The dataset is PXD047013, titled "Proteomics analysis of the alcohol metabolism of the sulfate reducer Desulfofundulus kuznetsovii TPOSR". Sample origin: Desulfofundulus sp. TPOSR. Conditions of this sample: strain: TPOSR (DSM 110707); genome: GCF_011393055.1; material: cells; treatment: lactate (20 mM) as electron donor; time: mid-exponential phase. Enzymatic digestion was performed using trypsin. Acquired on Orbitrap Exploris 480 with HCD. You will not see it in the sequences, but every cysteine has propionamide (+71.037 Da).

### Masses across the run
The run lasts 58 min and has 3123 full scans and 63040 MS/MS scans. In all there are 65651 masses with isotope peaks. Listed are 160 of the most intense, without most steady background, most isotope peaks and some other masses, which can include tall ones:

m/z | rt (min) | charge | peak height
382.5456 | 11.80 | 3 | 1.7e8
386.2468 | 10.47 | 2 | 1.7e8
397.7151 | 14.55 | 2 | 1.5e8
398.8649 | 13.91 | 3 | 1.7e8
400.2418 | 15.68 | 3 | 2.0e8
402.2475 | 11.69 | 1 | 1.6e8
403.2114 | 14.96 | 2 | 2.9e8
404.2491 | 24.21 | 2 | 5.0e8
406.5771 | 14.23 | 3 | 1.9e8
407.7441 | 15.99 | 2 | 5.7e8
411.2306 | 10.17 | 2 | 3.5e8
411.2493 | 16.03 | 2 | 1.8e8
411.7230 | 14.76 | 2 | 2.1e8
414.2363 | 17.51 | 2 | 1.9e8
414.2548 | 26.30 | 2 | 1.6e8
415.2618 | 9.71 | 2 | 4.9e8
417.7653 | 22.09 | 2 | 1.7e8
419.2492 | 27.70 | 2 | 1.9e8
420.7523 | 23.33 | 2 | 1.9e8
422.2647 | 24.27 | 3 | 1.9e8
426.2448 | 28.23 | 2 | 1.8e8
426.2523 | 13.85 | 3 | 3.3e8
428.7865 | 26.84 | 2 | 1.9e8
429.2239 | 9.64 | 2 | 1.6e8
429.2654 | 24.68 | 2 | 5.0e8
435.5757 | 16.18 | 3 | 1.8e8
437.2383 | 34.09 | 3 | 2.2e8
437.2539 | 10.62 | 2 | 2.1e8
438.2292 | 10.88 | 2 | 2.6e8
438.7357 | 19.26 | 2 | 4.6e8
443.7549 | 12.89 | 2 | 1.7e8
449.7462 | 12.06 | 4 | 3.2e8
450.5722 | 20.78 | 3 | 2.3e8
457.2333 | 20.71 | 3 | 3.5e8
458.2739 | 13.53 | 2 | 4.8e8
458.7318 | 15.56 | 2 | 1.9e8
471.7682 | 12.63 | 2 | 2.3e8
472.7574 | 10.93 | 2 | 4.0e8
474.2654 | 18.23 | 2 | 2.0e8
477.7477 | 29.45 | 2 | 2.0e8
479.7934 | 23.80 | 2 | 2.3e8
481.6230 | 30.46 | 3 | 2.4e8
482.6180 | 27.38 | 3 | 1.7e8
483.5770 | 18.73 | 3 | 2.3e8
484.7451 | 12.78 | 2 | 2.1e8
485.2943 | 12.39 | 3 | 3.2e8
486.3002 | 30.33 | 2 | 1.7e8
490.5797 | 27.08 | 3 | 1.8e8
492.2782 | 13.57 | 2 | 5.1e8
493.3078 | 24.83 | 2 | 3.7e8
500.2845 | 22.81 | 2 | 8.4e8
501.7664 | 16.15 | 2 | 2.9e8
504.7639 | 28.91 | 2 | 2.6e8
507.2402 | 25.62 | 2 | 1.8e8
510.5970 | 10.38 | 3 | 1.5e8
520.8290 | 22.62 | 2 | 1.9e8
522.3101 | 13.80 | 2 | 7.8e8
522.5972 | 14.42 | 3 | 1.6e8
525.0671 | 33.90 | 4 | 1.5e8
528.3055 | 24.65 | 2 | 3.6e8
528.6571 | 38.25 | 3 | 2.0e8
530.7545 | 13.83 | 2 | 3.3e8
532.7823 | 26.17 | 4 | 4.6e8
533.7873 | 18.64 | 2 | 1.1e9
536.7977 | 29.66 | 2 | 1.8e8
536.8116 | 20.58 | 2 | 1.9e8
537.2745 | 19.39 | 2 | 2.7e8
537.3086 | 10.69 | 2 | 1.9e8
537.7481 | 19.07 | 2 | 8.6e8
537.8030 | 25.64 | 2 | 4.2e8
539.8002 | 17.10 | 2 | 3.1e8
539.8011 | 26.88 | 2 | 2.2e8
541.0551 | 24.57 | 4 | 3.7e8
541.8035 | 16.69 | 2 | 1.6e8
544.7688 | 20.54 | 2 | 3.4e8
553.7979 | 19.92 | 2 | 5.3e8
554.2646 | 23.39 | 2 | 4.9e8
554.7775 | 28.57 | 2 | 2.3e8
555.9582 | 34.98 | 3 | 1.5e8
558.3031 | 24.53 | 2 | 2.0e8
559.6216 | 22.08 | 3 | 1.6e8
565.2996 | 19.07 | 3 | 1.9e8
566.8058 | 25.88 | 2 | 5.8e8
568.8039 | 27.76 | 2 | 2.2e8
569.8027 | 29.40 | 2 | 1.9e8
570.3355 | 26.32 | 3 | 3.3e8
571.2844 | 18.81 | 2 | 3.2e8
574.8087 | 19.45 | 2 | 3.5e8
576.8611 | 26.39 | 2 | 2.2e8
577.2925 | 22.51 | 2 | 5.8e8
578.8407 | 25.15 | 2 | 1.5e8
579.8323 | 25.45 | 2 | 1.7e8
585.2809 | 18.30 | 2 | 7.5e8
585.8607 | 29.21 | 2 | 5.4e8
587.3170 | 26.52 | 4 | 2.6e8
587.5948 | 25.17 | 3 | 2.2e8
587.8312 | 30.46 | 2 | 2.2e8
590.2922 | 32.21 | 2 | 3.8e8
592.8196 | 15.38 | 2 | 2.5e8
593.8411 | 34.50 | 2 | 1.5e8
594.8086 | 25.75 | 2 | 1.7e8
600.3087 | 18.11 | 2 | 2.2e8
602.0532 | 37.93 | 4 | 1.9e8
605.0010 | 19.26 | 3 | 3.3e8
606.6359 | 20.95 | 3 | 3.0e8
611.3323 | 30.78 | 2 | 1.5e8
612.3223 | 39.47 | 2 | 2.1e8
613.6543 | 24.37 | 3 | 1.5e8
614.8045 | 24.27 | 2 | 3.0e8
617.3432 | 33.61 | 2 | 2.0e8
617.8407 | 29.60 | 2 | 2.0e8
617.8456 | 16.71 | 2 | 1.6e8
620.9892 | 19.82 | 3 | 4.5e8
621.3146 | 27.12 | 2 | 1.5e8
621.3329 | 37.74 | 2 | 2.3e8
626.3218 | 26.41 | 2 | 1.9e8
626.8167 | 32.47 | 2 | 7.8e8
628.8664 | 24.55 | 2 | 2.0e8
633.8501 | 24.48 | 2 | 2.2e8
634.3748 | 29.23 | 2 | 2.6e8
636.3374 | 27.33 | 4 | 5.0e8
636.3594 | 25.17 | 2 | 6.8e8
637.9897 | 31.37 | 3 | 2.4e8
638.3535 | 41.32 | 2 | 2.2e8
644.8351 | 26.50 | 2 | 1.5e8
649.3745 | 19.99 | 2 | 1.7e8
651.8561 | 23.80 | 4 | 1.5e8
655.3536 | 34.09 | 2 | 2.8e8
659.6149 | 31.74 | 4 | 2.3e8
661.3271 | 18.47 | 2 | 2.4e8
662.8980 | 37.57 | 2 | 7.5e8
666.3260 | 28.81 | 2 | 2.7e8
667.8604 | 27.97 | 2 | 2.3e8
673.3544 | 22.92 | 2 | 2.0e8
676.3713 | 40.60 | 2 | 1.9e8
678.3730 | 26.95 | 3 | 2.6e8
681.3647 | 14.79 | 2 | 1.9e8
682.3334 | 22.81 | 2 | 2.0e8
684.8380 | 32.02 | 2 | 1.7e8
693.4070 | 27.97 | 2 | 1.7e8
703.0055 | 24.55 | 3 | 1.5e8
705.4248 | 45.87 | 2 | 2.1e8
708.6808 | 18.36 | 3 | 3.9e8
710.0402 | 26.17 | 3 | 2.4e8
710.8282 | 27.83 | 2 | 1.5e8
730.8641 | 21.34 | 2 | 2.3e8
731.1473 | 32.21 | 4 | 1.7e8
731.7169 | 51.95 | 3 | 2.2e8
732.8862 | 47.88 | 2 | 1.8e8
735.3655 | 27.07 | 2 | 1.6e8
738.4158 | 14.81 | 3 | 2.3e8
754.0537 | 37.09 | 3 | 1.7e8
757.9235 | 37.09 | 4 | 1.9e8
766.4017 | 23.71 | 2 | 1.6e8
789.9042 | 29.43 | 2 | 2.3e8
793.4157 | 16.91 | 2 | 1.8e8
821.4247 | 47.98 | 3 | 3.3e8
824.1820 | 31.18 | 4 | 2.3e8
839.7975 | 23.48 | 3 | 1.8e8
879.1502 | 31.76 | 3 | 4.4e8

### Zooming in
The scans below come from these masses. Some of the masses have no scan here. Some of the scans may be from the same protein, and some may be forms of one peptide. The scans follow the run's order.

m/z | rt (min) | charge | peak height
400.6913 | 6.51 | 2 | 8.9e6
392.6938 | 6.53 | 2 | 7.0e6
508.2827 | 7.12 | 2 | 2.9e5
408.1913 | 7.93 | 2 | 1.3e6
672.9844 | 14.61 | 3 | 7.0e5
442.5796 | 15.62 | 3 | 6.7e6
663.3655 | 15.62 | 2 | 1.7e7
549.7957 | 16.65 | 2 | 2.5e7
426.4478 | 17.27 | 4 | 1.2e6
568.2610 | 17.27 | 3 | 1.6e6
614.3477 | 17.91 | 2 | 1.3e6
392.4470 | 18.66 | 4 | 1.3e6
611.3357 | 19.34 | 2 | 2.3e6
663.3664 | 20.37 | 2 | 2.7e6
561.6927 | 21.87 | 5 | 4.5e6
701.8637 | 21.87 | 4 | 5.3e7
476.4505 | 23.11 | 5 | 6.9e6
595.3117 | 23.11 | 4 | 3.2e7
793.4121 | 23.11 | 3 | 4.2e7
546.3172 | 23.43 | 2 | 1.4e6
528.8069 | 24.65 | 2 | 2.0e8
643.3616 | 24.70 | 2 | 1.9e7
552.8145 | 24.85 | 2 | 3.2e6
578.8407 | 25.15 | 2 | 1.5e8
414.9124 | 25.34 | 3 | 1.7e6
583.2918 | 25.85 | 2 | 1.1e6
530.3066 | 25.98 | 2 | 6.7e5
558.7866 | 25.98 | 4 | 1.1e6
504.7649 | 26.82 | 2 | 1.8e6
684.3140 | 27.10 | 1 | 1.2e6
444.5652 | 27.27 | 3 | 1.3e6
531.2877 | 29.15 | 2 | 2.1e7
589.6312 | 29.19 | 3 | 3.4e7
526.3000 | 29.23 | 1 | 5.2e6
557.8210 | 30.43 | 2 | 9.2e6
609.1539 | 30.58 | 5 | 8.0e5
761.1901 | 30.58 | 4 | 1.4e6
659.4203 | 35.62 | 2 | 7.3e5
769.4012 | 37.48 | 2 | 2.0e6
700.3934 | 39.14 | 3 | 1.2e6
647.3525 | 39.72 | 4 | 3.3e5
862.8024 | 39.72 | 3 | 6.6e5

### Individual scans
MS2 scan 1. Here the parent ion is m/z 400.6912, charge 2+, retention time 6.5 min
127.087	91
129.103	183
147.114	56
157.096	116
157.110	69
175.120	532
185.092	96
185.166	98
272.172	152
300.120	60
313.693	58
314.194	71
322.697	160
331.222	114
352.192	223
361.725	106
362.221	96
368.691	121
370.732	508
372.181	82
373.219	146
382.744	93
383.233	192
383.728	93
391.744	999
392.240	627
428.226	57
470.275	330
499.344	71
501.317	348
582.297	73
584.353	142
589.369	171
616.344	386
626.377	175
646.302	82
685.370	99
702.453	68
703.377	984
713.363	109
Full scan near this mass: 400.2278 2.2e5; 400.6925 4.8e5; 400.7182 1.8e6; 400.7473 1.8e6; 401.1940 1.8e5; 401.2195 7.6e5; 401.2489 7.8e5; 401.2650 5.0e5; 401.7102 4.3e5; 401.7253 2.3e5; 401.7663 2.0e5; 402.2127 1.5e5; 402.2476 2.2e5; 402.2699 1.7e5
Best match: GPM[+15.9949]AHGSK
Match confidence: 90%
Competing matches: -
Annotated peaks: y1 (147.114); y4 (428.226); y6 (646.302); y7^2 (372.181); y1-H2O (129.103); y6-CH4SO (582.297); a2 (127.087); prec-CH4SO^2 (368.691)

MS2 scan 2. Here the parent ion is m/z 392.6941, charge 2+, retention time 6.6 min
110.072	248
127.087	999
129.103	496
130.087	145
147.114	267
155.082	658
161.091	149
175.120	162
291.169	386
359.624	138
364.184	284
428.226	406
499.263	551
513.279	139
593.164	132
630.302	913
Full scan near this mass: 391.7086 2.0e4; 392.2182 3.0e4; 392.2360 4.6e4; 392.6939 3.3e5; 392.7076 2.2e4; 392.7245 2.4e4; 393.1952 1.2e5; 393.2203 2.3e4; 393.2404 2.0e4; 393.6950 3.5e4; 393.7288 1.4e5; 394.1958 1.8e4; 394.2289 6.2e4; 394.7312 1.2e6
Compared with scan 1, this peptide measures about 15.99 Da lighter. Recurring here: that scan's y1 and y4. Shifted by that mass, divided by the ion's charge: that scan's y6 to 630.302, y7^2 to 364.184.
Best match: GPMAHGSK
Match confidence: 99%
Competing matches: -
Annotated peaks: y1 (147.114); y3 (291.169); y4 (428.226); y5 (499.263); y6 (630.302); y7^2 (364.184); b2 (155.082); y1-H2O (129.103); y1-NH3 (130.087); a2 (127.087); imm H (110.072)

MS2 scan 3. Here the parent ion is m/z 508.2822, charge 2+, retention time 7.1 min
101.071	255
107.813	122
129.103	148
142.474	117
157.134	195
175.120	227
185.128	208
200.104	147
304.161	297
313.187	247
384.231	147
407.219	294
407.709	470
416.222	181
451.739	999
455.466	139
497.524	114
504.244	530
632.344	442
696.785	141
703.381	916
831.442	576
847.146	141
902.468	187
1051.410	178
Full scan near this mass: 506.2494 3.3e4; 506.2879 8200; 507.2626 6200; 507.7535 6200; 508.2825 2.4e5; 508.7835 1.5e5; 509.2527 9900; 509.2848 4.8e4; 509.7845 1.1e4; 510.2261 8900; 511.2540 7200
Best match: IAQAKAEER
Match confidence: 99%
Competing matches: -
Annotated peaks: y1 (175.120); y2 (304.161); y4 (504.244); y5 (632.344); y6 (703.381); y7 (831.442); y7^2 (416.222); y8 (902.468); y8^2 (451.739); b2 (185.128); b3 (313.187); b4 (384.231); y7-H2O^2 (407.219); y7-NH3^2 (407.709); a2 (157.134); internal-AQ (200.104); imm Q (101.071)

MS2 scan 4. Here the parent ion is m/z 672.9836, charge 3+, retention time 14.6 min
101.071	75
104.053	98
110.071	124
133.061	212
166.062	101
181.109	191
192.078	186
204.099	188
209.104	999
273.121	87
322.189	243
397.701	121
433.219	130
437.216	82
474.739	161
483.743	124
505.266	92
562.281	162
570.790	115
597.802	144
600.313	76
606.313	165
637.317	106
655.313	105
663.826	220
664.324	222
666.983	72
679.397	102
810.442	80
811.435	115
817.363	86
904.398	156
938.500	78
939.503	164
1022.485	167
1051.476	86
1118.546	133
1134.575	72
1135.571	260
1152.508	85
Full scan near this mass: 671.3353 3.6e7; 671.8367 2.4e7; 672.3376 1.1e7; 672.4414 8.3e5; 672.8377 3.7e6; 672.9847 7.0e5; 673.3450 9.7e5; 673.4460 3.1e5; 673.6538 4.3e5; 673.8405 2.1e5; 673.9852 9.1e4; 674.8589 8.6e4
Best match: TGRDGIHGATFSSGEMTHR
Match confidence: 90%
Competing matches: -
Annotated peaks: y7 (817.363); y8 (904.398); y9 (1051.476); y10 (1152.508); b6 (600.313); b8^2 (397.701); b9^2 (433.219); b10^2 (483.743); b10-H2O^2 (474.739); prec-H2O^3 (666.983); imm M (104.053); imm H (110.071)

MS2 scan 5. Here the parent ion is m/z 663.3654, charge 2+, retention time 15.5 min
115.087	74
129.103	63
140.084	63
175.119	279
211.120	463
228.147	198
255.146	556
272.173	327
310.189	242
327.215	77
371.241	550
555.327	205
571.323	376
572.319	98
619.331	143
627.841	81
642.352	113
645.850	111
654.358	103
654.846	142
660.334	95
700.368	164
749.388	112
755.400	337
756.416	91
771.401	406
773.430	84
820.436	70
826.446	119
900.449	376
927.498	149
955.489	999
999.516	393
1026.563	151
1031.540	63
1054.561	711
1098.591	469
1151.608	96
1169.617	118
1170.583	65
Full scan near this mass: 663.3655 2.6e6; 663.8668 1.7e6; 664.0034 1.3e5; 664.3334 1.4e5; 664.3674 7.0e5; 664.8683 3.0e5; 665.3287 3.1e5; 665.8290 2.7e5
Best match: ARVVEAEAEVPR
Match confidence: 99%
Competing matches: -
Annotated peaks: y1 (175.119); y2 (272.173); y3 (371.241); y5 (571.323); y6 (700.368); y7 (771.401); y8 (900.449); y9 (999.516); y10 (1098.591); y11^2 (627.841); b2 (228.147); b3 (327.215); b5 (555.327); b7 (755.400); b8 (826.446); b9 (955.489); b10 (1054.561); b11 (1151.608); y2-NH3 (255.146); y11-NH3^2 (619.331); b2-NH3 (211.120); b3-NH3 (310.189); a9 (927.498); a10 (1026.563); prec-H2O^2 (654.358); prec-NH3^2 (654.846)

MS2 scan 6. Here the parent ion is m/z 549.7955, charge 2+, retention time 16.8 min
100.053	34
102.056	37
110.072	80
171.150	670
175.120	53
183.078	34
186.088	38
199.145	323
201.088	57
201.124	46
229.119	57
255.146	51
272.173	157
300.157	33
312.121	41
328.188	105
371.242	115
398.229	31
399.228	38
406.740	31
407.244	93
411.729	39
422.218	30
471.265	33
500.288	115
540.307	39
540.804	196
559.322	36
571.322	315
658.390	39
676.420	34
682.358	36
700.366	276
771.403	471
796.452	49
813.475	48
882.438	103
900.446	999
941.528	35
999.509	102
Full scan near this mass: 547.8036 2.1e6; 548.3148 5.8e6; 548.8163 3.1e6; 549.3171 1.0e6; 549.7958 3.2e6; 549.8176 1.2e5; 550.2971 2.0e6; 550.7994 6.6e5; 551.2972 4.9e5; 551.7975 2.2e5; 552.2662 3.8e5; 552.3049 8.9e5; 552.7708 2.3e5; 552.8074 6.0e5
Compared with scan 5, the neutral mass is about 227.14 Da lighter. Recurring here: scan 5's y1, y2, y3, y5, y6, y7, y8 and y9. Moved by the same mass: that scan's b5 to 328.188 (b3 here).
Best match: VVEAEAEVPR
Match confidence: 99%
Competing matches: -
Annotated peaks: y1 (175.120); y2 (272.173); y3 (371.242); y4 (500.288); y5 (571.322); y6 (700.366); y7 (771.403); y8 (900.446); y9 (999.509); b2 (199.145); b3 (328.188); b4 (399.228); y2-NH3 (255.146); y6-H2O (682.358); y8-H2O (882.438); a2 (171.150); internal-EA-H2O (183.078); internal-EA (201.088); internal-VE-CO (201.124); internal-VE (229.119); internal-VEA (300.157); imm E (102.056)

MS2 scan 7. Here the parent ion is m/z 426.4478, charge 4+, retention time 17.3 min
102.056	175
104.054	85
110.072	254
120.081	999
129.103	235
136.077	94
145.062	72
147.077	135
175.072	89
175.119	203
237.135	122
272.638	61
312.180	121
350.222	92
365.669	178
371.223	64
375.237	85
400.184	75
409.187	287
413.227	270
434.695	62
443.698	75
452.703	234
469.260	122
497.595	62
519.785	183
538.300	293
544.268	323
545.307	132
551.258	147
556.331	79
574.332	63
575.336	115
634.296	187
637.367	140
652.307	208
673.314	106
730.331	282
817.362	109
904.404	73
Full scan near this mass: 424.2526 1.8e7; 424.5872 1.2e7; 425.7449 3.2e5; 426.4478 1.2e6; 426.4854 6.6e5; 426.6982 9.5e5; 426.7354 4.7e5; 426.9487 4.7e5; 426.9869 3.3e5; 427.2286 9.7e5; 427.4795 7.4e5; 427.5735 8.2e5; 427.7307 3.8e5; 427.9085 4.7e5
Best match: DGIHGATFSSGEMTHR
Match confidence: 99%
Competing matches: -
Annotated peaks: y1 (175.119); y2 (312.180); y3 (413.227); y4 (544.268); y4^2 (272.638); y5 (673.314); y6 (730.331); y6^2 (365.669); y7 (817.362); y7^2 (409.187); y8 (904.404); y8^2 (452.703); b6 (551.258); b7 (652.307); b7-H2O (634.296); b9-H2O^2 (434.695); a2 (145.062); internal-SS-CO (147.077); internal-SS (175.072); imm E (102.056); imm M (104.054); imm H (110.072); imm F (120.081)

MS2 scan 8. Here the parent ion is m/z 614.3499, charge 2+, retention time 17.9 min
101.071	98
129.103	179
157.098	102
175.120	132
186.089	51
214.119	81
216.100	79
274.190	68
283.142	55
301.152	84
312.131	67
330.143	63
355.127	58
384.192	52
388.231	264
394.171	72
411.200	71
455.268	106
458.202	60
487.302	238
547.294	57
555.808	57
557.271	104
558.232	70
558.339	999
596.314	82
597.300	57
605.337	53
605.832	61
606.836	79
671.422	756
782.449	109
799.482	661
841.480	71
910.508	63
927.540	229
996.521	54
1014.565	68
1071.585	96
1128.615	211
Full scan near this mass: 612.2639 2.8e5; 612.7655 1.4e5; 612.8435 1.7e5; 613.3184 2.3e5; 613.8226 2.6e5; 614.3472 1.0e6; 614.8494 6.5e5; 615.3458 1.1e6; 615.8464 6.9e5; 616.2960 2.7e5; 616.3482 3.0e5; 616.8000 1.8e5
Best match: VGGSQQIAVNVR
Match confidence: 99%
Competing matches: -
Annotated peaks: y1 (175.120); y2 (274.190); y3 (388.231); y4 (487.302); y5 (558.339); y6 (671.422); y7 (799.482); y8 (927.540); y9 (1014.565); y10 (1071.585); y11 (1128.615); b2 (157.098); b3 (214.119); b4 (301.152); b6 (557.271); y7-NH3 (782.449); y8-NH3 (910.508); y11-H2O^2 (555.808); b4-H2O (283.142); b5-H2O (411.200); a2 (129.103); prec-H2O^2 (605.337); prec-NH3^2 (605.832); internal-SQ (216.100); internal-GGSQ (330.143); imm Q (101.071)

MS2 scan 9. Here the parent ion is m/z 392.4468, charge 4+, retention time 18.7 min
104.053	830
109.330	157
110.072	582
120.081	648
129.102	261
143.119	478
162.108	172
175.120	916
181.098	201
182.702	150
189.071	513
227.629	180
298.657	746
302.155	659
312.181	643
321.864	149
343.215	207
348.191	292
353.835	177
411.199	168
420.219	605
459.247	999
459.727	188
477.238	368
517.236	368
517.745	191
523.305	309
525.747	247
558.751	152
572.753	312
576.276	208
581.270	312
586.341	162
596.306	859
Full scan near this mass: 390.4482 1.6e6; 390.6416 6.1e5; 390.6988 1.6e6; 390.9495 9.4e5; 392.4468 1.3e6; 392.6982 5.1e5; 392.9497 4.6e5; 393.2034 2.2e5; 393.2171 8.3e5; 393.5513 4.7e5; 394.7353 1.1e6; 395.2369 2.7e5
Best match: MGIPTNNGSVHFHR
Match confidence: 99%
Competing matches: -
Annotated peaks: y1 (175.120); y2 (312.181); y3 (459.247); y4 (596.306); y4^2 (298.657); y5^2 (348.191); y7^2 (420.219); y8^2 (477.238); b2 (189.071); b3 (302.155); y9-NH3^2 (525.747); y10-NH3^2 (576.276); imm M (104.053); imm H (110.072); imm F (120.081)

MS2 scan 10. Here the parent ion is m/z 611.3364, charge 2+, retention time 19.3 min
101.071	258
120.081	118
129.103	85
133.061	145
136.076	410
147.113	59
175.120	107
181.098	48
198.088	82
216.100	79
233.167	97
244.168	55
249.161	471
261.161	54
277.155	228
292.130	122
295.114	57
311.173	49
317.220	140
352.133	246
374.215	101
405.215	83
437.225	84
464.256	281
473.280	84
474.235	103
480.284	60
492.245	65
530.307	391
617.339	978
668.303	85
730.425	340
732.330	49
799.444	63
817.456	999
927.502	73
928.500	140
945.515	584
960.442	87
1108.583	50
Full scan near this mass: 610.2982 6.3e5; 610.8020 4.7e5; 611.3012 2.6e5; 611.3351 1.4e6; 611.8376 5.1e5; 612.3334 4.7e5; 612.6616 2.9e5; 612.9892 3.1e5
Best match: LYQSISGVQAR
Match confidence: 99%
Competing matches: -
Annotated peaks: y1 (175.120); y3 (374.215); y4 (473.280); y5 (530.307); y6 (617.339); y7 (730.425); y8 (817.456); y9 (945.515); y10 (1108.583); b2 (277.155); b3 (405.215); b4 (492.245); y8-H2O (799.444); y9-H2O (927.502); y9-H2O^2 (464.256); b4-H2O (474.235); a2 (249.161); internal-QS-H2O (198.088); internal-QS (216.100); internal-YQ (292.130); imm Q (101.071); imm Y (136.076)

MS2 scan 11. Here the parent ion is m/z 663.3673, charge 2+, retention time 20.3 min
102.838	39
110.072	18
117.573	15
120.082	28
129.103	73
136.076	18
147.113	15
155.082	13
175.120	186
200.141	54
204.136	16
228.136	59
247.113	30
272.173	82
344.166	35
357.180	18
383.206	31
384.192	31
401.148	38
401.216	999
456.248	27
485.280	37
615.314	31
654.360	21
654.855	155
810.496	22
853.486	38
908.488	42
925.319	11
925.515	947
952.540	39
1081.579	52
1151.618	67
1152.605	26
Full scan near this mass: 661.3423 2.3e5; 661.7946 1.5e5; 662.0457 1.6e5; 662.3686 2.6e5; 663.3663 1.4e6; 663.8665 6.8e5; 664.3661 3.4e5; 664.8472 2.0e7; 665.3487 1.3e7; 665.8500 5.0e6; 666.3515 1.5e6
Best match: NLEVVRVDPER
Match confidence: 99%
Competing matches: -
Annotated peaks: y1 (175.120); y3 (401.216); y5 (615.314); y8^2 (485.280); b2 (228.136); b3 (357.180); b4 (456.248); b7 (810.496); b8 (925.515); b10 (1151.618); y3-H2O (383.206); y3-NH3 (384.192); y9-NH3 (1081.579); b8-NH3 (908.488); a2 (200.141); prec-H2O^2 (654.360); prec-NH3^2 (654.855)

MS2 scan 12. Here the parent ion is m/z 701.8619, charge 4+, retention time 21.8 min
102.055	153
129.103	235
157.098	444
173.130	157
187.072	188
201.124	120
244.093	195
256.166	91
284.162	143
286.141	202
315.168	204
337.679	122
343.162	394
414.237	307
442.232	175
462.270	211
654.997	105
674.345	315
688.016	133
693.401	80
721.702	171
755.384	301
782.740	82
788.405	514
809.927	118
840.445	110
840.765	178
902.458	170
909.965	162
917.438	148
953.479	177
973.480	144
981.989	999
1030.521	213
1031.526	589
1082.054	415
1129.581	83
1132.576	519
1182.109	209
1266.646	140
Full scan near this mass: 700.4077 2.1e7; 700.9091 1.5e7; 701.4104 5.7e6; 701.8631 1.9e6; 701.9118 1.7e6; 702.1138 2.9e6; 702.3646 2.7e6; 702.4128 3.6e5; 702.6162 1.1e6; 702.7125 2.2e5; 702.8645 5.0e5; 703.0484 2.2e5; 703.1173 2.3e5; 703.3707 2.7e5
Best match: VGEGVVTTVGSAESHKHVLENPDSISR
Match confidence: 99%
Competing matches: -
Annotated peaks: y4 (462.270); y6 (674.345); y6^2 (337.679); y8 (917.438); y9 (1030.521); y10 (1129.581); y11 (1266.646); y14^2 (809.927); y16^2 (909.965); y17^2 (953.479); y18^2 (981.989); y18^3 (654.997); y19^2 (1031.526); y19^3 (688.016); y20^2 (1082.054); y20^3 (721.702); y21^2 (1132.576); y21^3 (755.384); y22^2 (1182.109); y24^3 (840.445); y26^3 (902.458); b2 (157.098); b3 (286.141); b4 (343.162); b5 (442.232); y18-NH3^2 (973.480); a2 (129.103); a4 (315.168); a5 (414.237); internal-VT-CO (173.130); internal-GE (187.072); internal-VT (201.124); internal-EN (244.093); internal-GVV (256.166); imm E (102.055)

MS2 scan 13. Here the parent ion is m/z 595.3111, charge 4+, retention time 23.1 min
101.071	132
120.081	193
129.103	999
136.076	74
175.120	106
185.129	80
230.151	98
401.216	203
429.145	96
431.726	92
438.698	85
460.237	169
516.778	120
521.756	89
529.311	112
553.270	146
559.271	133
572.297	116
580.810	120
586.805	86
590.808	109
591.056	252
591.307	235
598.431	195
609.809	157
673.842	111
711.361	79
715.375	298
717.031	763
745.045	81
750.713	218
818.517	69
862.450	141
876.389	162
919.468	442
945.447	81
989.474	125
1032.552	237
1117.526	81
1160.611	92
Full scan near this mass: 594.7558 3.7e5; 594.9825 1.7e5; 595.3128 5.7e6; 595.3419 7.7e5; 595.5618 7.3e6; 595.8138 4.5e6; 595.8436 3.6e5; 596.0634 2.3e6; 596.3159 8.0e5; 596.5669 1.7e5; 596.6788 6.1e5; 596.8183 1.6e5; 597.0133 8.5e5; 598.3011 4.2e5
Best match: KTPERDGYSAIQLGFGEKPER
Match confidence: 99%
Competing matches: -
Annotated peaks: y1 (175.120); y3 (401.216); y4 (529.311); y6 (715.375); y7 (862.450); y7^2 (431.726); y8 (919.468); y8^2 (460.237); y9 (1032.552); y9^2 (516.778); y10 (1160.611); y10^2 (580.810); y19^3 (717.031); y20^3 (750.713); b2 (230.151); b10^2 (553.270); b11^2 (609.809); b12^2 (673.842); y10-NH3^2 (572.297); prec-H2O^4 (590.808); prec-NH3^4 (591.056); internal-AI (185.129); imm Q (101.071); imm F (120.081); imm Y (136.076); prec-NH3^4 13C (591.307)

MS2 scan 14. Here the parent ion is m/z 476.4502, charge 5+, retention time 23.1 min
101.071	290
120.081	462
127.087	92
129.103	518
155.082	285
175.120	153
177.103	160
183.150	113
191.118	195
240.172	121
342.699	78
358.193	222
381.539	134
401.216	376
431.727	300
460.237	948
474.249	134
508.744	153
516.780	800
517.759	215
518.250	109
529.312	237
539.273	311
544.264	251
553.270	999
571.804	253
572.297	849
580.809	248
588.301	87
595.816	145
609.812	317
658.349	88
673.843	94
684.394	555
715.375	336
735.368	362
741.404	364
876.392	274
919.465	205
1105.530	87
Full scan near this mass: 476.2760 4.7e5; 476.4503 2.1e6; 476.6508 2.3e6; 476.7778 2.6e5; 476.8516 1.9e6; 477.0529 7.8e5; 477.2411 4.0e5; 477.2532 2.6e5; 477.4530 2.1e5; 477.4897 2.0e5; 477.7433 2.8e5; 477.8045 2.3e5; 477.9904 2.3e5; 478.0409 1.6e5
The same neutral mass as scan 13, in a different charge state and at about the same time. Shared peaks include that scan's y3, y4, y6, y7^2, y8, y8^2, y9^2 and y10^2.
Best match: KTPERDGYSAIQLGFGEKPER
Match confidence: 99%
Competing matches: -
Annotated peaks: y1 (175.120); y3 (401.216); y4 (529.312); y5 (658.349); y6 (715.375); y6^2 (358.193); y7^2 (431.727); y8 (919.465); y8^2 (460.237); y9^2 (516.780); y10^2 (580.809); b10 (1105.530); b10^2 (553.270); b11^2 (609.812); b12^2 (673.843); b20^3 (735.368); y10-H2O^2 (571.804); y10-NH3^2 (572.297); b9-H2O^2 (508.744); b10-H2O^2 (544.264); imm Q (101.071); imm F (120.081)

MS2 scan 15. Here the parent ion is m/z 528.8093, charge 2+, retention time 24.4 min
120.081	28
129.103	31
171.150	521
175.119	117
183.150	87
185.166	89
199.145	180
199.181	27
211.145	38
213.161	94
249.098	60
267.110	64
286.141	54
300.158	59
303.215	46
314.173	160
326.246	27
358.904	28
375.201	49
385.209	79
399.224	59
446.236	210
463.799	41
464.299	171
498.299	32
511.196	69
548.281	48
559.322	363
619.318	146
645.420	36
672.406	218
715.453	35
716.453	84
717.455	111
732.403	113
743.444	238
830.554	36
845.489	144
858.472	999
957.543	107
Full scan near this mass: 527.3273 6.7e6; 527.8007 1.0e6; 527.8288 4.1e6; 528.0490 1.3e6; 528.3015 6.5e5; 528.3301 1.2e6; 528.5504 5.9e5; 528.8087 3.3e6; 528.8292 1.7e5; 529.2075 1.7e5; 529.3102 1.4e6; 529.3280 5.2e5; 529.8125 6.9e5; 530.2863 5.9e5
Best match: VVDALIAAER
Match confidence: 99%
Competing matches: -
Annotated peaks: y1 (175.119); y3 (375.201); y4 (446.236); y5 (559.322); y6 (672.406); y7 (743.444); y8 (858.472); y9 (957.543); b2 (199.145); b3 (314.173); b4 (385.209); b5 (498.299); a2 (171.150); internal-VDA (286.141); internal-DAL (300.158); internal-VDAL (399.224)

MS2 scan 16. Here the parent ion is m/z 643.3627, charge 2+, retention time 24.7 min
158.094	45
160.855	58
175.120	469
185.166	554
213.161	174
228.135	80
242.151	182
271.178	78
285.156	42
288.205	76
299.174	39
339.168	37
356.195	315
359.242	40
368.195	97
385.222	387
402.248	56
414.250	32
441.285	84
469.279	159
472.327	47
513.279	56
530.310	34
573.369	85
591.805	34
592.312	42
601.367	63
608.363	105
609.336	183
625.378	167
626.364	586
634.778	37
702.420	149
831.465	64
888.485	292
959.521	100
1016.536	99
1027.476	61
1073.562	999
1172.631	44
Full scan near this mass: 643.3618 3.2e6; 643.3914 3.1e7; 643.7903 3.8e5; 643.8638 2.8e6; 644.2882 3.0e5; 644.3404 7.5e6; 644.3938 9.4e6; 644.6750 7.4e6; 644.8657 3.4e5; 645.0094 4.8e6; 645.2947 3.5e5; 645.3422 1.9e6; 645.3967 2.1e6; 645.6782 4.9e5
Best match: LVGGAGEETILAR
Match confidence: 95%
Competing matches: -
Annotated peaks: y1 (175.120); y3 (359.242); y4 (472.327); y5 (573.369); y6 (702.420); y7 (831.465); y8 (888.485); y9 (959.521); y10 (1016.536); y11 (1073.562); y12 (1172.631); b2 (213.161); y1-NH3 (158.094); a2 (185.166); internal-VGGA (285.156)

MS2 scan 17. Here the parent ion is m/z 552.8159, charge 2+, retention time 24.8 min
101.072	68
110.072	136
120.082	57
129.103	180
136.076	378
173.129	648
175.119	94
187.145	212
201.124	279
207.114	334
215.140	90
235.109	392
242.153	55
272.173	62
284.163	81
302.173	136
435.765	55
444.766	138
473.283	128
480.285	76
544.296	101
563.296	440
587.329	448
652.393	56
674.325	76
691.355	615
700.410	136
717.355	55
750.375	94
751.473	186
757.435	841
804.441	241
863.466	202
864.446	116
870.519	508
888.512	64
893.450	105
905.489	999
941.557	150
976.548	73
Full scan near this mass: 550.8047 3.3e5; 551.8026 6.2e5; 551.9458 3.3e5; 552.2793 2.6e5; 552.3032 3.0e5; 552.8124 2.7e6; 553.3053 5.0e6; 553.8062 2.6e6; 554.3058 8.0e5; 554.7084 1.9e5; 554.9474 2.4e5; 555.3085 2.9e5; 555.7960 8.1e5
Best match: YALGINAVQR
Match confidence: 99%
Competing matches: -
Annotated peaks: y1 (175.119); y4 (473.283); y5 (587.329); y6 (700.410); y7 (757.435); y8 (870.519); y8^2 (435.765); y9 (941.557); b2 (235.109); a2 (207.114); prec-NH3^2 (544.296); internal-ALG (242.153); imm Q (101.072); imm Y (136.076)

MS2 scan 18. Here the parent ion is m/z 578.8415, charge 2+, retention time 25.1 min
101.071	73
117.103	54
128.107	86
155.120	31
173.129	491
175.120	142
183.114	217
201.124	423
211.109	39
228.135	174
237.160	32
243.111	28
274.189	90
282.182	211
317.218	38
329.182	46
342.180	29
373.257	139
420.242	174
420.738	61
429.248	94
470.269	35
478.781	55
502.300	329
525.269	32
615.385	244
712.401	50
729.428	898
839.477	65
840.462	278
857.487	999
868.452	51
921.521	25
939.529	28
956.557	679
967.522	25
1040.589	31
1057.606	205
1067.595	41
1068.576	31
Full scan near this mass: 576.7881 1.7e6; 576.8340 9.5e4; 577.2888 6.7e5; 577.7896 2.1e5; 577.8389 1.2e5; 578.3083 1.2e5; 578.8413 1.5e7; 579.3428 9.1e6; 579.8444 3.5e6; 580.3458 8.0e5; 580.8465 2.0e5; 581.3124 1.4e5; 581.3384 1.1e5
Best match: VTVQNLEVVR
Match confidence: 99%
Competing matches: -
Annotated peaks: y1 (175.120); y2 (274.189); y3 (373.257); y4 (502.300); y5 (615.385); y6 (729.428); y7 (857.487); y7^2 (429.248); y8 (956.557); y8^2 (478.781); y9 (1057.606); b2 (201.124); y6-NH3 (712.401); y7-H2O (839.477); y7-NH3 (840.462); y7-H2O^2 (420.242); y7-NH3^2 (420.738); y8-NH3 (939.529); y8-NH3^2 (470.269); b2-H2O (183.114); b3-H2O (282.182); b5-NH3 (525.269); a2 (173.129); internal-VQ (228.135); internal-QN (243.111); internal-TVQ (329.182); internal-VQN (342.180); imm Q (101.071)

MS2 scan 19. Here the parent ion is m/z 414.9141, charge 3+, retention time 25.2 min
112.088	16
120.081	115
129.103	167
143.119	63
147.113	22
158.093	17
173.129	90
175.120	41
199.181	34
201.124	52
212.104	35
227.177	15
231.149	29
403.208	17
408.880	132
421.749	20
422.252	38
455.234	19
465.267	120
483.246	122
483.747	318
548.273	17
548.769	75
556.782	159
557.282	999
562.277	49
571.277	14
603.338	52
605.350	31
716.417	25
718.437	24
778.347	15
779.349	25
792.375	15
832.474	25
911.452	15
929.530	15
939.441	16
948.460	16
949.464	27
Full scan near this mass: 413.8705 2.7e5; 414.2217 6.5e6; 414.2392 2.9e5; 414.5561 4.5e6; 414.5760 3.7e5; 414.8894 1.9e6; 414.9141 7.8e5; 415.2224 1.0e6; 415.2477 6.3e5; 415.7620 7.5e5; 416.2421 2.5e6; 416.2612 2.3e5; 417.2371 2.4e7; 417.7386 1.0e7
Best match: SLIPNIGCVKK
Match confidence: 90%
Competing matches: -
Annotated peaks: y1 (147.113); y5 (605.350); y6 (718.437); y7 (832.474); y8 (929.530); y8^2 (465.267); b2 (201.124); y1-H2O (129.103); a2 (173.129)

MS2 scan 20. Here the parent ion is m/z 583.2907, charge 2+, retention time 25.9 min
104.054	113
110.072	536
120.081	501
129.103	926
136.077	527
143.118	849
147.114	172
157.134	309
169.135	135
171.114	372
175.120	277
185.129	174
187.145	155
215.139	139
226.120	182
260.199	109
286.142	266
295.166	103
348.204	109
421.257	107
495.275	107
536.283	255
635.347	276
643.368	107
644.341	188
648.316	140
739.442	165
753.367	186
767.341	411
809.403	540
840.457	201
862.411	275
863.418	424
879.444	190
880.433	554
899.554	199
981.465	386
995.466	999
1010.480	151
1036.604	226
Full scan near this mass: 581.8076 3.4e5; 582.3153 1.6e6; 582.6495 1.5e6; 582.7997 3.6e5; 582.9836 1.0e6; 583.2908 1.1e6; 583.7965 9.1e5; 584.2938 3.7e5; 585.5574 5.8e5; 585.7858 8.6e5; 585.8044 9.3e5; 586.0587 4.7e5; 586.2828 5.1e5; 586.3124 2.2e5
Best match: AVDACVDFVR
Match confidence: 99%
Competing matches: -
Annotated peaks: y1 (175.120); y3 (421.257); y4 (536.283); y5 (635.347); y6 (809.403); y7 (880.433); y8 (995.466); b2 (171.114); b3 (286.142); y7-NH3 (863.418); a2 (143.118); imm F (120.081)

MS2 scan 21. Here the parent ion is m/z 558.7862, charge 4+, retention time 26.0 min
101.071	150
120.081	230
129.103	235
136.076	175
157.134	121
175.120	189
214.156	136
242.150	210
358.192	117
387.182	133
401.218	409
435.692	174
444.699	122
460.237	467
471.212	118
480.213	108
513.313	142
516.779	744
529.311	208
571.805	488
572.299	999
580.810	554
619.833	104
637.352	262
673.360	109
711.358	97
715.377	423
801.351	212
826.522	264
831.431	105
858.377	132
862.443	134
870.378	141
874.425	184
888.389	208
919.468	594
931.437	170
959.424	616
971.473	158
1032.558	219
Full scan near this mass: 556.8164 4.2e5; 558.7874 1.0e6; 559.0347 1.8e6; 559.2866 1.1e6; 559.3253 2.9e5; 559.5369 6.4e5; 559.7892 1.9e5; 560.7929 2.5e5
Best match: T[-18.0106]PERDGYSAIQLGFGEKPER
Match confidence: 40%
Competing matches: TPERD[-18.0106]GYSAIQLGFGEKPER (prob. 25%); TPE[-18.0106]RDGYSAIQLGFGEKPER (prob. 20%)
Annotated peaks (best match): y1 (175.120); y3 (401.218); y4 (529.311); y6 (715.377); y6^2 (358.192); y7 (862.443); y8 (919.468); y8^2 (460.237); y9 (1032.558); y9^2 (516.779); y10^2 (580.810); y11^2 (637.352); b7 (801.351); b8 (888.389); b8^2 (444.699); b9 (959.424); b9^2 (480.213); y10-H2O^2 (571.805); y10-NH3^2 (572.299); b8-H2O (870.378); b8-H2O^2 (435.692); b9-H2O^2 (471.212); a9 (931.437); internal-IQ-CO (214.156); internal-IQ (242.150); imm Q (101.071); imm F (120.081); imm Y (136.076)

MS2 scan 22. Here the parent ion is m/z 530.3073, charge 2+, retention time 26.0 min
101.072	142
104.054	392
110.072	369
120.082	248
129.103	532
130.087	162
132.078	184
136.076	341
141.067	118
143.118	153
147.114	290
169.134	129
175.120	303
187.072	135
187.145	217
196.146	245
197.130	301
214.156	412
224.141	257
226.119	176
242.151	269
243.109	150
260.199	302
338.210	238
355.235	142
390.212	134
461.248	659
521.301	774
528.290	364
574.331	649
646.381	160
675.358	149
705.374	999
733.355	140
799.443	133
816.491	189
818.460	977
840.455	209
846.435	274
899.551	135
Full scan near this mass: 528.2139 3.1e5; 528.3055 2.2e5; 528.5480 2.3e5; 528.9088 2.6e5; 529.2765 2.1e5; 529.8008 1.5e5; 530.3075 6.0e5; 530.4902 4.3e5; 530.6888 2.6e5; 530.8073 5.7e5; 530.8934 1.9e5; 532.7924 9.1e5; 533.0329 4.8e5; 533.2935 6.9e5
Best match: QLIMLASQR
Match confidence: 95%
Competing matches: -
Annotated peaks: y1 (175.120); y3 (390.212); y4 (461.248); y5 (574.331); y6 (705.374); y7 (818.460); b2 (242.151); b3 (355.235); b2-H2O (224.141); b3-NH3 (338.210); a1 (101.072); a2 (214.156); prec-H2O^2 (521.301); imm M (104.054)

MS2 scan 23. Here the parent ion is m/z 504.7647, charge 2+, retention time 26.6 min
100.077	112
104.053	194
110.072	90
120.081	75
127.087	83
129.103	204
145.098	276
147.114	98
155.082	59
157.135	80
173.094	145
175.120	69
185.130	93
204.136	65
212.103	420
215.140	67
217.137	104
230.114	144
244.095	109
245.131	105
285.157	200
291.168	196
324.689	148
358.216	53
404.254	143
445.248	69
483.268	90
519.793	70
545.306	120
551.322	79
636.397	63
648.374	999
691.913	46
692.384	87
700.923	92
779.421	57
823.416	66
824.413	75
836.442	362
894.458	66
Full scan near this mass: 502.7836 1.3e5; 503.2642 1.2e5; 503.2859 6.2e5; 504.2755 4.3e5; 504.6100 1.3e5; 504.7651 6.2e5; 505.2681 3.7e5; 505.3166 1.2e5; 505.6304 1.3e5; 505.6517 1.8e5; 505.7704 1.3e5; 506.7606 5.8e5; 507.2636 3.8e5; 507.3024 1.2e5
Best match: ATGMPFISGK
Match confidence: 99%
Competing matches: -
Annotated peaks: y1 (147.114); y2 (204.136); y3 (291.168); y4 (404.254); y5 (551.322); y6 (648.374); y6^2 (324.689); y7 (779.421); y8 (836.442); b2 (173.094); b3 (230.114); y1-H2O (129.103); b2-H2O (155.082); b3-H2O (212.103); a2 (145.098); internal-PF-CO (217.137); internal-PF (245.131); internal-PFI (358.216); internal-PFIS (445.248); imm M (104.053); imm F (120.081)

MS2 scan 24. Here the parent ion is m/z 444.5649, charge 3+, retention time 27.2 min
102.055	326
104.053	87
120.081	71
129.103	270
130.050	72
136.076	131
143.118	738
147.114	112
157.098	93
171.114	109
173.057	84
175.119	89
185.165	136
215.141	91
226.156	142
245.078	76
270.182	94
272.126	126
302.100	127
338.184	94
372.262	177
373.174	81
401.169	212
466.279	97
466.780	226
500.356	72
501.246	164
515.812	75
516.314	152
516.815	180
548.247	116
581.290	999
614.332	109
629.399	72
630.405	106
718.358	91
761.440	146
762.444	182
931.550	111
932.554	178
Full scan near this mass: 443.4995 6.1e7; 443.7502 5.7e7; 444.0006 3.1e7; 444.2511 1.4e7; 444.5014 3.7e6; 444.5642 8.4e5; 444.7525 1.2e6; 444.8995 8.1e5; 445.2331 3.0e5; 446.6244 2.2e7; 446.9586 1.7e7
Best match: GLFREDLYYR
Match confidence: 50%
Competing matches: GIFREDLYYR (prob. 50%)
Annotated peaks (best match): y1 (175.119); y2 (338.184); y3 (501.246); y4 (614.332); y8^2 (581.290); b2 (171.114); b6 (718.358); a2 (143.118); internal-FRED (548.247); imm E (102.055); imm F (120.081); imm Y (136.076)

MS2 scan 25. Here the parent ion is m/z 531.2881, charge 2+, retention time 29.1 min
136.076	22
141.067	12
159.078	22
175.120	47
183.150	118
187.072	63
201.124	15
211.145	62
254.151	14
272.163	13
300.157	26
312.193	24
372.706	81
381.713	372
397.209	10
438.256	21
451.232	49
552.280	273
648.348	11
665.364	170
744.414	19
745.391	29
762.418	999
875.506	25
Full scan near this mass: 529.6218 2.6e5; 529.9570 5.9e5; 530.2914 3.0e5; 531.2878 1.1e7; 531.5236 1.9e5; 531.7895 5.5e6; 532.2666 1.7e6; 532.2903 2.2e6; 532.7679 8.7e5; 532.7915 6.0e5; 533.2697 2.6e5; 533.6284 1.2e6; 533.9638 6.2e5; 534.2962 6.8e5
Best match: ADIPLTFER
Match confidence: 99%
Competing matches: -
Annotated peaks: y1 (175.120); y3 (451.232); y4 (552.280); y5 (665.364); y6 (762.418); y6^2 (381.713); y7 (875.506); y7^2 (438.256); b2 (187.072); b3 (300.157); b4 (397.209); y6-H2O (744.414); y6-NH3 (745.391); y6-H2O^2 (372.706); a2 (159.078); a3 (272.163); internal-IP-CO (183.150); internal-IP (211.145); internal-PLT (312.193)

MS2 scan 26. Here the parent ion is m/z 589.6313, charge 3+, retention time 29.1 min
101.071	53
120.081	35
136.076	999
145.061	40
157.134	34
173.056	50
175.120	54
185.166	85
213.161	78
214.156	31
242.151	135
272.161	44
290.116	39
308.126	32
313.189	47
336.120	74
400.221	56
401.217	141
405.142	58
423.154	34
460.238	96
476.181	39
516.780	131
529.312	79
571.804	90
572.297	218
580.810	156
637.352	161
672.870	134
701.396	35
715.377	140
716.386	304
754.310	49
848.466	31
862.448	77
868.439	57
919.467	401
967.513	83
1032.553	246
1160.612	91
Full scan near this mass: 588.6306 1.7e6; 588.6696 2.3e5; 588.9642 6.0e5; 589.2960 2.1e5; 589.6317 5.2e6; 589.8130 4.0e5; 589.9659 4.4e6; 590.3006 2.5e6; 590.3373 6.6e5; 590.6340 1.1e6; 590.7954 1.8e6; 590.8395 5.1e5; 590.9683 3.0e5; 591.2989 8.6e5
Against scan 14, the neutral mass is about 611.34 Da lighter. The peaks in common include that scan's y1, y3, y4, y6, y8, y8^2, y9^2 and y10^2.
Best match: DGYSAIQLGFGEKPER
Match confidence: 99%
Competing matches: -
Annotated peaks: y1 (175.120); y3 (401.217); y4 (529.312); y6 (715.377); y7 (862.448); y8 (919.467); y8^2 (460.238); y9 (1032.553); y9^2 (516.780); y10 (1160.612); y10^2 (580.810); y11^2 (637.352); y12^2 (672.870); y13^2 (716.386); b2 (173.056); b3 (336.120); b4 (423.154); y10-H2O^2 (571.804); y10-NH3^2 (572.297); b4-H2O (405.142); b5-H2O (476.181); a2 (145.061); a3 (308.126); internal-IQ-CO (214.156); internal-IQ (242.151); internal-SAI (272.161); internal-AIQ (313.189); internal-SAIQ (400.221); imm Q (101.071); imm F (120.081); imm Y (136.076)

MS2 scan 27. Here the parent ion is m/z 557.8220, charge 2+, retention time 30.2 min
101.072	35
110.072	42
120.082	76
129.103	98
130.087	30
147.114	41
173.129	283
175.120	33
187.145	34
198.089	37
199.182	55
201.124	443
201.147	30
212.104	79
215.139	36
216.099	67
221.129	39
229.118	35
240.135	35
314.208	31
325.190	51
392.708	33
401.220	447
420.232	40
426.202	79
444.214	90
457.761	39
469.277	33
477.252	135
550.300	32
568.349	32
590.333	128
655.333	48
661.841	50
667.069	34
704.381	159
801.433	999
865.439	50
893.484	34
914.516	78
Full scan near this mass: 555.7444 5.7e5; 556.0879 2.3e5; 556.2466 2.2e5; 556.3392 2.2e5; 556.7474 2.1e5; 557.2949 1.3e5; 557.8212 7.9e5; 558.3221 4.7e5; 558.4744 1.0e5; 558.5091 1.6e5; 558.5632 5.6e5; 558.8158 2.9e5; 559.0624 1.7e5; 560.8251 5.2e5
Compared with scan 19, this peptide measures about 128.09 Da lighter. The peaks in common include that scan's b2 and y1. Moved by the same mass, divided by the ion's charge: that scan's y5 to 477.252 (y4 here), y6 to 590.333 (y5 here), y7 to 704.381 (y6 here), y8 to 801.433 (y7 here), y8^2 to 401.220 (y7^2 here).
Best match: SLIPNIGCVK
Match confidence: 99%
Competing matches: -
Annotated peaks: y1 (147.114); y3 (420.232); y4 (477.252); y5 (590.333); y6 (704.381); y7 (801.433); y7^2 (401.220); y8 (914.516); y8^2 (457.761); b2 (201.124); b3 (314.208); y1-H2O (129.103); y1-NH3 (130.087); y7-NH3^2 (392.708); a2 (173.129); internal-PN (212.104); internal-IPN (325.190)

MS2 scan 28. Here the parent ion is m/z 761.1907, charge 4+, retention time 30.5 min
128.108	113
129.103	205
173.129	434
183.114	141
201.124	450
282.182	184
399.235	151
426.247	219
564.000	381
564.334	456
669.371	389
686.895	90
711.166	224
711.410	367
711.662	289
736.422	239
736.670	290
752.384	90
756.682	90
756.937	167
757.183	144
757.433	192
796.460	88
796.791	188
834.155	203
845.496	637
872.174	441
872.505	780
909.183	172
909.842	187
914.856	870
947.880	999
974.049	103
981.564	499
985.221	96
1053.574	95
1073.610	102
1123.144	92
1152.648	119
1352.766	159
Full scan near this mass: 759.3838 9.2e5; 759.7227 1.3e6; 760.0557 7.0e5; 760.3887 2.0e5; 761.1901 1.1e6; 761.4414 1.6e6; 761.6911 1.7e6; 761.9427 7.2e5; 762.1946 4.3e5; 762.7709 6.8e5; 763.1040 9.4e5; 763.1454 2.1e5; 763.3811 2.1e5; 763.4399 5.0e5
Best match: VTVQNLEVVRVDPERNLLAVKGSVPGPR
Match confidence: 90%
Competing matches: -
Annotated peaks: y4 (426.247); y7 (669.371); y8^2 (399.235); y16^2 (845.496); y16^3 (564.000); y22^3 (796.460); y23^3 (834.155); y24^3 (872.174); y25^3 (914.856); y26^3 (947.880); y26^4 (711.166); y27^3 (981.564); y27^4 (736.422); b2 (201.124); b12 (1352.766); b19^2 (1073.610); b20^2 (1123.144); b2-H2O (183.114); b3-H2O (282.182); a2 (173.129); prec-H2O^4 (756.682); prec-NH3^4 (756.937); y16^3 13C (564.334); y26^4 13C (711.410); y26^4 13C2 (711.662); y27^4 13C (736.670); prec-NH3^4 13C (757.183); prec-NH3^4 13C2 (757.433); y22^3 13C (796.791); y24^3 13C (872.505)

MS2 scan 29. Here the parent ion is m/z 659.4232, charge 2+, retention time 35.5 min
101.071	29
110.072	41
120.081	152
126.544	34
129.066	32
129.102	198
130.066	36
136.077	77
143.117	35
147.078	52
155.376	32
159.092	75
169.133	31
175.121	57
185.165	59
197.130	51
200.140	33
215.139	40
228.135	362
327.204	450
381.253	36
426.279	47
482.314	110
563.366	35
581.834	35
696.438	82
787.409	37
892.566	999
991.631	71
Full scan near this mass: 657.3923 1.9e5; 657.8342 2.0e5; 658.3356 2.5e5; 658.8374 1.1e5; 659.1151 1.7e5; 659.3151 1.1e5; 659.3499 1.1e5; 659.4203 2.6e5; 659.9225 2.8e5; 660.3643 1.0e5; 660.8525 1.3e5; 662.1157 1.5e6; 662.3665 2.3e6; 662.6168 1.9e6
Best match: LNVVPVTIPPLR
Match confidence: 99%
Competing matches: -
Annotated peaks: y1 (175.121); y4 (482.314); y6 (696.438); y8 (892.566); y9 (991.631); b2 (228.135); b3 (327.204); b4 (426.279); a2 (200.140); internal-VP-CO (169.133); internal-VP (197.130); internal-TI (215.139)

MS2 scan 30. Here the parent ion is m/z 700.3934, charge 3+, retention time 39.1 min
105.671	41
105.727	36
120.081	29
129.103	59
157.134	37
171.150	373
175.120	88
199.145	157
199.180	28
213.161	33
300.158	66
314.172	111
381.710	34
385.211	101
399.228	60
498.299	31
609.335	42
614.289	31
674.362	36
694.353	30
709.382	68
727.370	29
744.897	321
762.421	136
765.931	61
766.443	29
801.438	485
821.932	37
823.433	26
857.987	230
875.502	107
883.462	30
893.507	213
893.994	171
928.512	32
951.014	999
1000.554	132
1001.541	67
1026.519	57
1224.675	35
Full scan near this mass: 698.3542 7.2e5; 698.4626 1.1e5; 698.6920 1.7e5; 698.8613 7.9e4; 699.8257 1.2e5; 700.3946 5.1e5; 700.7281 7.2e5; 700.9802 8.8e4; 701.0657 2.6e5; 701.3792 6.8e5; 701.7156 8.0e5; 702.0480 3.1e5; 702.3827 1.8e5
Compared with scan 25, the neutral mass is about 1037.60 Da heavier. The peaks in common include scan 25's y1, y6, y6^2 and y7. Shifted by that mass: that scan's b2 to 1224.675 (b12 here).
Best match: VVDALIAAERADIPLTFER
Match confidence: 99%
Competing matches: -
Annotated peaks: y1 (175.120); y6 (762.421); y6^2 (381.710); y7 (875.502); y10^2 (609.335); y12^2 (709.382); y13^2 (744.897); y14^2 (801.438); y15^2 (857.987); y16^2 (893.507); y17^2 (951.014); y18^2 (1000.554); b2 (199.145); b3 (314.172); b4 (385.211); b5 (498.299); b12 (1224.675); b15-NH3^2 (765.931); a2 (171.150); internal-DAL (300.158); internal-VDAL (399.228); imm F (120.081)

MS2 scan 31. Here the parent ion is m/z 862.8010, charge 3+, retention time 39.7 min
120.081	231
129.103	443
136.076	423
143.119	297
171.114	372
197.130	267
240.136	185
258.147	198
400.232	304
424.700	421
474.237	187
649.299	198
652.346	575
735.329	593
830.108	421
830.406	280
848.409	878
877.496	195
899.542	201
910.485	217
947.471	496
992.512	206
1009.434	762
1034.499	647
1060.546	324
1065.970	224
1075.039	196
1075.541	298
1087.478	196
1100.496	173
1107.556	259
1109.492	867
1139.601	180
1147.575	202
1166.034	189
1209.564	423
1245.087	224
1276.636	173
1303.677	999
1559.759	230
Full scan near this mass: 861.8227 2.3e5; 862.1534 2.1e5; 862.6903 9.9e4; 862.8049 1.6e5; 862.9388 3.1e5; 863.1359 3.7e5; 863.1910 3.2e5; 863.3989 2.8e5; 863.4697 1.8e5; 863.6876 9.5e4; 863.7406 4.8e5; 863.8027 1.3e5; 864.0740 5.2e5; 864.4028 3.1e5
Best match: VPLKYQGLKPWEIWLSESQER
Match confidence: 90%
Competing matches: -
Annotated peaks: y6 (735.329); y7 (848.409); y8 (1034.499); y9 (1147.575); y10 (1276.636); y12 (1559.759); y17^2 (1075.039); b2 (197.130); b8 (899.542); y7-H2O (830.406); imm Y (136.076); y17^2 13C (1075.541)

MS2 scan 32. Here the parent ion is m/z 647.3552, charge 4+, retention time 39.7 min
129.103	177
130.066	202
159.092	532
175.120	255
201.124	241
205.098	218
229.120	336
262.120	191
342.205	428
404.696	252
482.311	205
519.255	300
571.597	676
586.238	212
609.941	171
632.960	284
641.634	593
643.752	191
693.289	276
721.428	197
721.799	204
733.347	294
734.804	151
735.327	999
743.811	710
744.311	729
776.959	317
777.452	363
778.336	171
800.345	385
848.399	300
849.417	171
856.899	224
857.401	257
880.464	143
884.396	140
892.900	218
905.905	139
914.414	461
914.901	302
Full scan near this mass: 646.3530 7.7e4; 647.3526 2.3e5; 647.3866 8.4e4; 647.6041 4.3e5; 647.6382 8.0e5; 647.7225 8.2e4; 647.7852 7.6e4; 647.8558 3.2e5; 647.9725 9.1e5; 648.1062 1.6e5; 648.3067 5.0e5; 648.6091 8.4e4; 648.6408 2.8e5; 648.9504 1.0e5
Best match: VPLKYQGLKPWEIWLSESQER
Match confidence: 90%
Competing matches: -
Annotated peaks: y1 (175.120); y4 (519.255); y6 (735.327); y7 (848.399); b13^2 (776.959); imm W (159.092)

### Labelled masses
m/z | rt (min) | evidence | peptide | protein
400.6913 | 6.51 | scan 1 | GPM[+15.9949]AHGSK | rplC
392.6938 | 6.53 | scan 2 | GPMAHGSK | rplC
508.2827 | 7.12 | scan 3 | IAQAKAEER | floA
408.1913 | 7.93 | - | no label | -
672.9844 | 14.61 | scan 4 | TGRDGIHGATFSSGEMTHR | purL
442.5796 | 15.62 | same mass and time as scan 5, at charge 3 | ARVVEAEAEVPR | floA
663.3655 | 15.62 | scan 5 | ARVVEAEAEVPR | floA
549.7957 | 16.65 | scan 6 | VVEAEAEVPR | floA
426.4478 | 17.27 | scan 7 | DGIHGATFSSGEMTHR | purL
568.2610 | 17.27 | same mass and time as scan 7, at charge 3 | DGIHGATFSSGEMTHR | purL
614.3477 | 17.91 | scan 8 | VGGSQQIAVNVR | HTH-type transcriptional regulatory protein TyrR (A0A1M6LVB2)
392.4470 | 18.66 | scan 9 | MGIPTNNGSVHFHR | purL
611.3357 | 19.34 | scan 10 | LYQSISGVQAR | Cof subfamily of IIB subfamily of haloacid dehalogenase superfamily/HAD-superfamily hydrolase, subfamily IIB (A0A1M6C419)
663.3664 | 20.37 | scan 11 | NLEVVRVDPER | rplC
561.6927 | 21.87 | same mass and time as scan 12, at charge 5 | VGEGVVTTVGSAESHKHVLENPDSISR | floA
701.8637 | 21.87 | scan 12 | VGEGVVTTVGSAESHKHVLENPDSISR | floA
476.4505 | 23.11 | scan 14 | KTPERDGYSAIQLGFGEKPER | rplC
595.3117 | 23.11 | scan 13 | KTPERDGYSAIQLGFGEKPER | rplC
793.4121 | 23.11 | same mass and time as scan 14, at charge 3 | KTPERDGYSAIQLGFGEKPER | rplC
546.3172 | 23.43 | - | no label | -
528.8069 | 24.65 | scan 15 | VVDALIAAER | floA
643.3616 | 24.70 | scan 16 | LVGGAGEETILAR | floA
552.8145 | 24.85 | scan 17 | YALGINAVQR | purL
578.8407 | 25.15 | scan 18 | VTVQNLEVVR | rplC
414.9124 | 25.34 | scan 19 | SLIPNIGCVKK | CGGC domain-containing protein (A0A6N7IQV6)
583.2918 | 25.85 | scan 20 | AVDACVDFVR | purL
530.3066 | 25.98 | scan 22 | QLIMLASQR | HTH-type transcriptional regulatory protein TyrR (A0A1M6LVB2)
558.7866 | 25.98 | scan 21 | T[-18.0106]PERDGYSAIQLGFGEKPER (site uncertain) | rplC
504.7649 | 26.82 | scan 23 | ATGMPFISGK | purL
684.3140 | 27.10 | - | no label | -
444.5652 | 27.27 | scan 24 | GLFREDLYYR (I or L uncertain) | HTH-type transcriptional regulatory protein TyrR (A0A1M6LVB2)
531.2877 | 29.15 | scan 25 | ADIPLTFER | floA
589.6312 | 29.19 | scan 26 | DGYSAIQLGFGEKPER | rplC
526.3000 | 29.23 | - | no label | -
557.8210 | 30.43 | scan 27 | SLIPNIGCVK | CGGC domain-containing protein (A0A6N7IQV6)
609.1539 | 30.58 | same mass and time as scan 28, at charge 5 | VTVQNLEVVRVDPERNLLAVKGSVPGPR | rplC
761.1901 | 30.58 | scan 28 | VTVQNLEVVRVDPERNLLAVKGSVPGPR | rplC
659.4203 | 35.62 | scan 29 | LNVVPVTIPPLR | HTH-type transcriptional regulatory protein TyrR (A0A1M6LVB2)
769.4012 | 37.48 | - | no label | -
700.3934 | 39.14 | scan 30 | VVDALIAAERADIPLTFER | floA
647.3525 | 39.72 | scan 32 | VPLKYQGLKPWEIWLSESQER | purL
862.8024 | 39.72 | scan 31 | VPLKYQGLKPWEIWLSESQER | purL

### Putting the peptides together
- Scans 1, 2, 11, 13, 14, 18, 21, 26 and 28: 7 peptides of Large ribosomal subunit protein uL3 (rplC, A0A1M6G7L0, Desulfofundulus thermosubterraneus). These scans cover residues 39-59, 131-138 and 169-196 of its 209 residues.
- Scans 3, 5, 6, 12, 15, 16, 25 and 30: 8 peptides of Flotillin-like protein FloA (floA, A0A1M6AAI3, Desulfofundulus thermosubterraneus). These scans cover residues 92-110, 164-203, 247-255 and 275-286 of its 338 residues.
- Scans 4, 7, 9, 17, 20, 23, 31 and 32: 7 peptides of Phosphoribosylformylglycinamidine synthase subunit PurL (purL, A0A1M6J4M5, Desulfofundulus thermosubterraneus). These scans cover residues 28-37, 361-374, 413-431, 495-515 and 719-738 of its 957 residues.
- Scans 8, 22, 24 and 29: 4 peptides of HTH-type transcriptional regulatory protein TyrR (SAMN02745219_03249, A0A1M6LVB2, Desulfofundulus thermosubterraneus). These scans cover residues 373-384, 400-421 and 522-530 of its 572 residues.
- Scans 19 and 27: 2 peptides of CGGC domain-containing protein (GFC01_06435, A0A6N7IQV6, Desulfofundulus thermobenzoicus). These scans cover residues 55-65 of its 113 residues.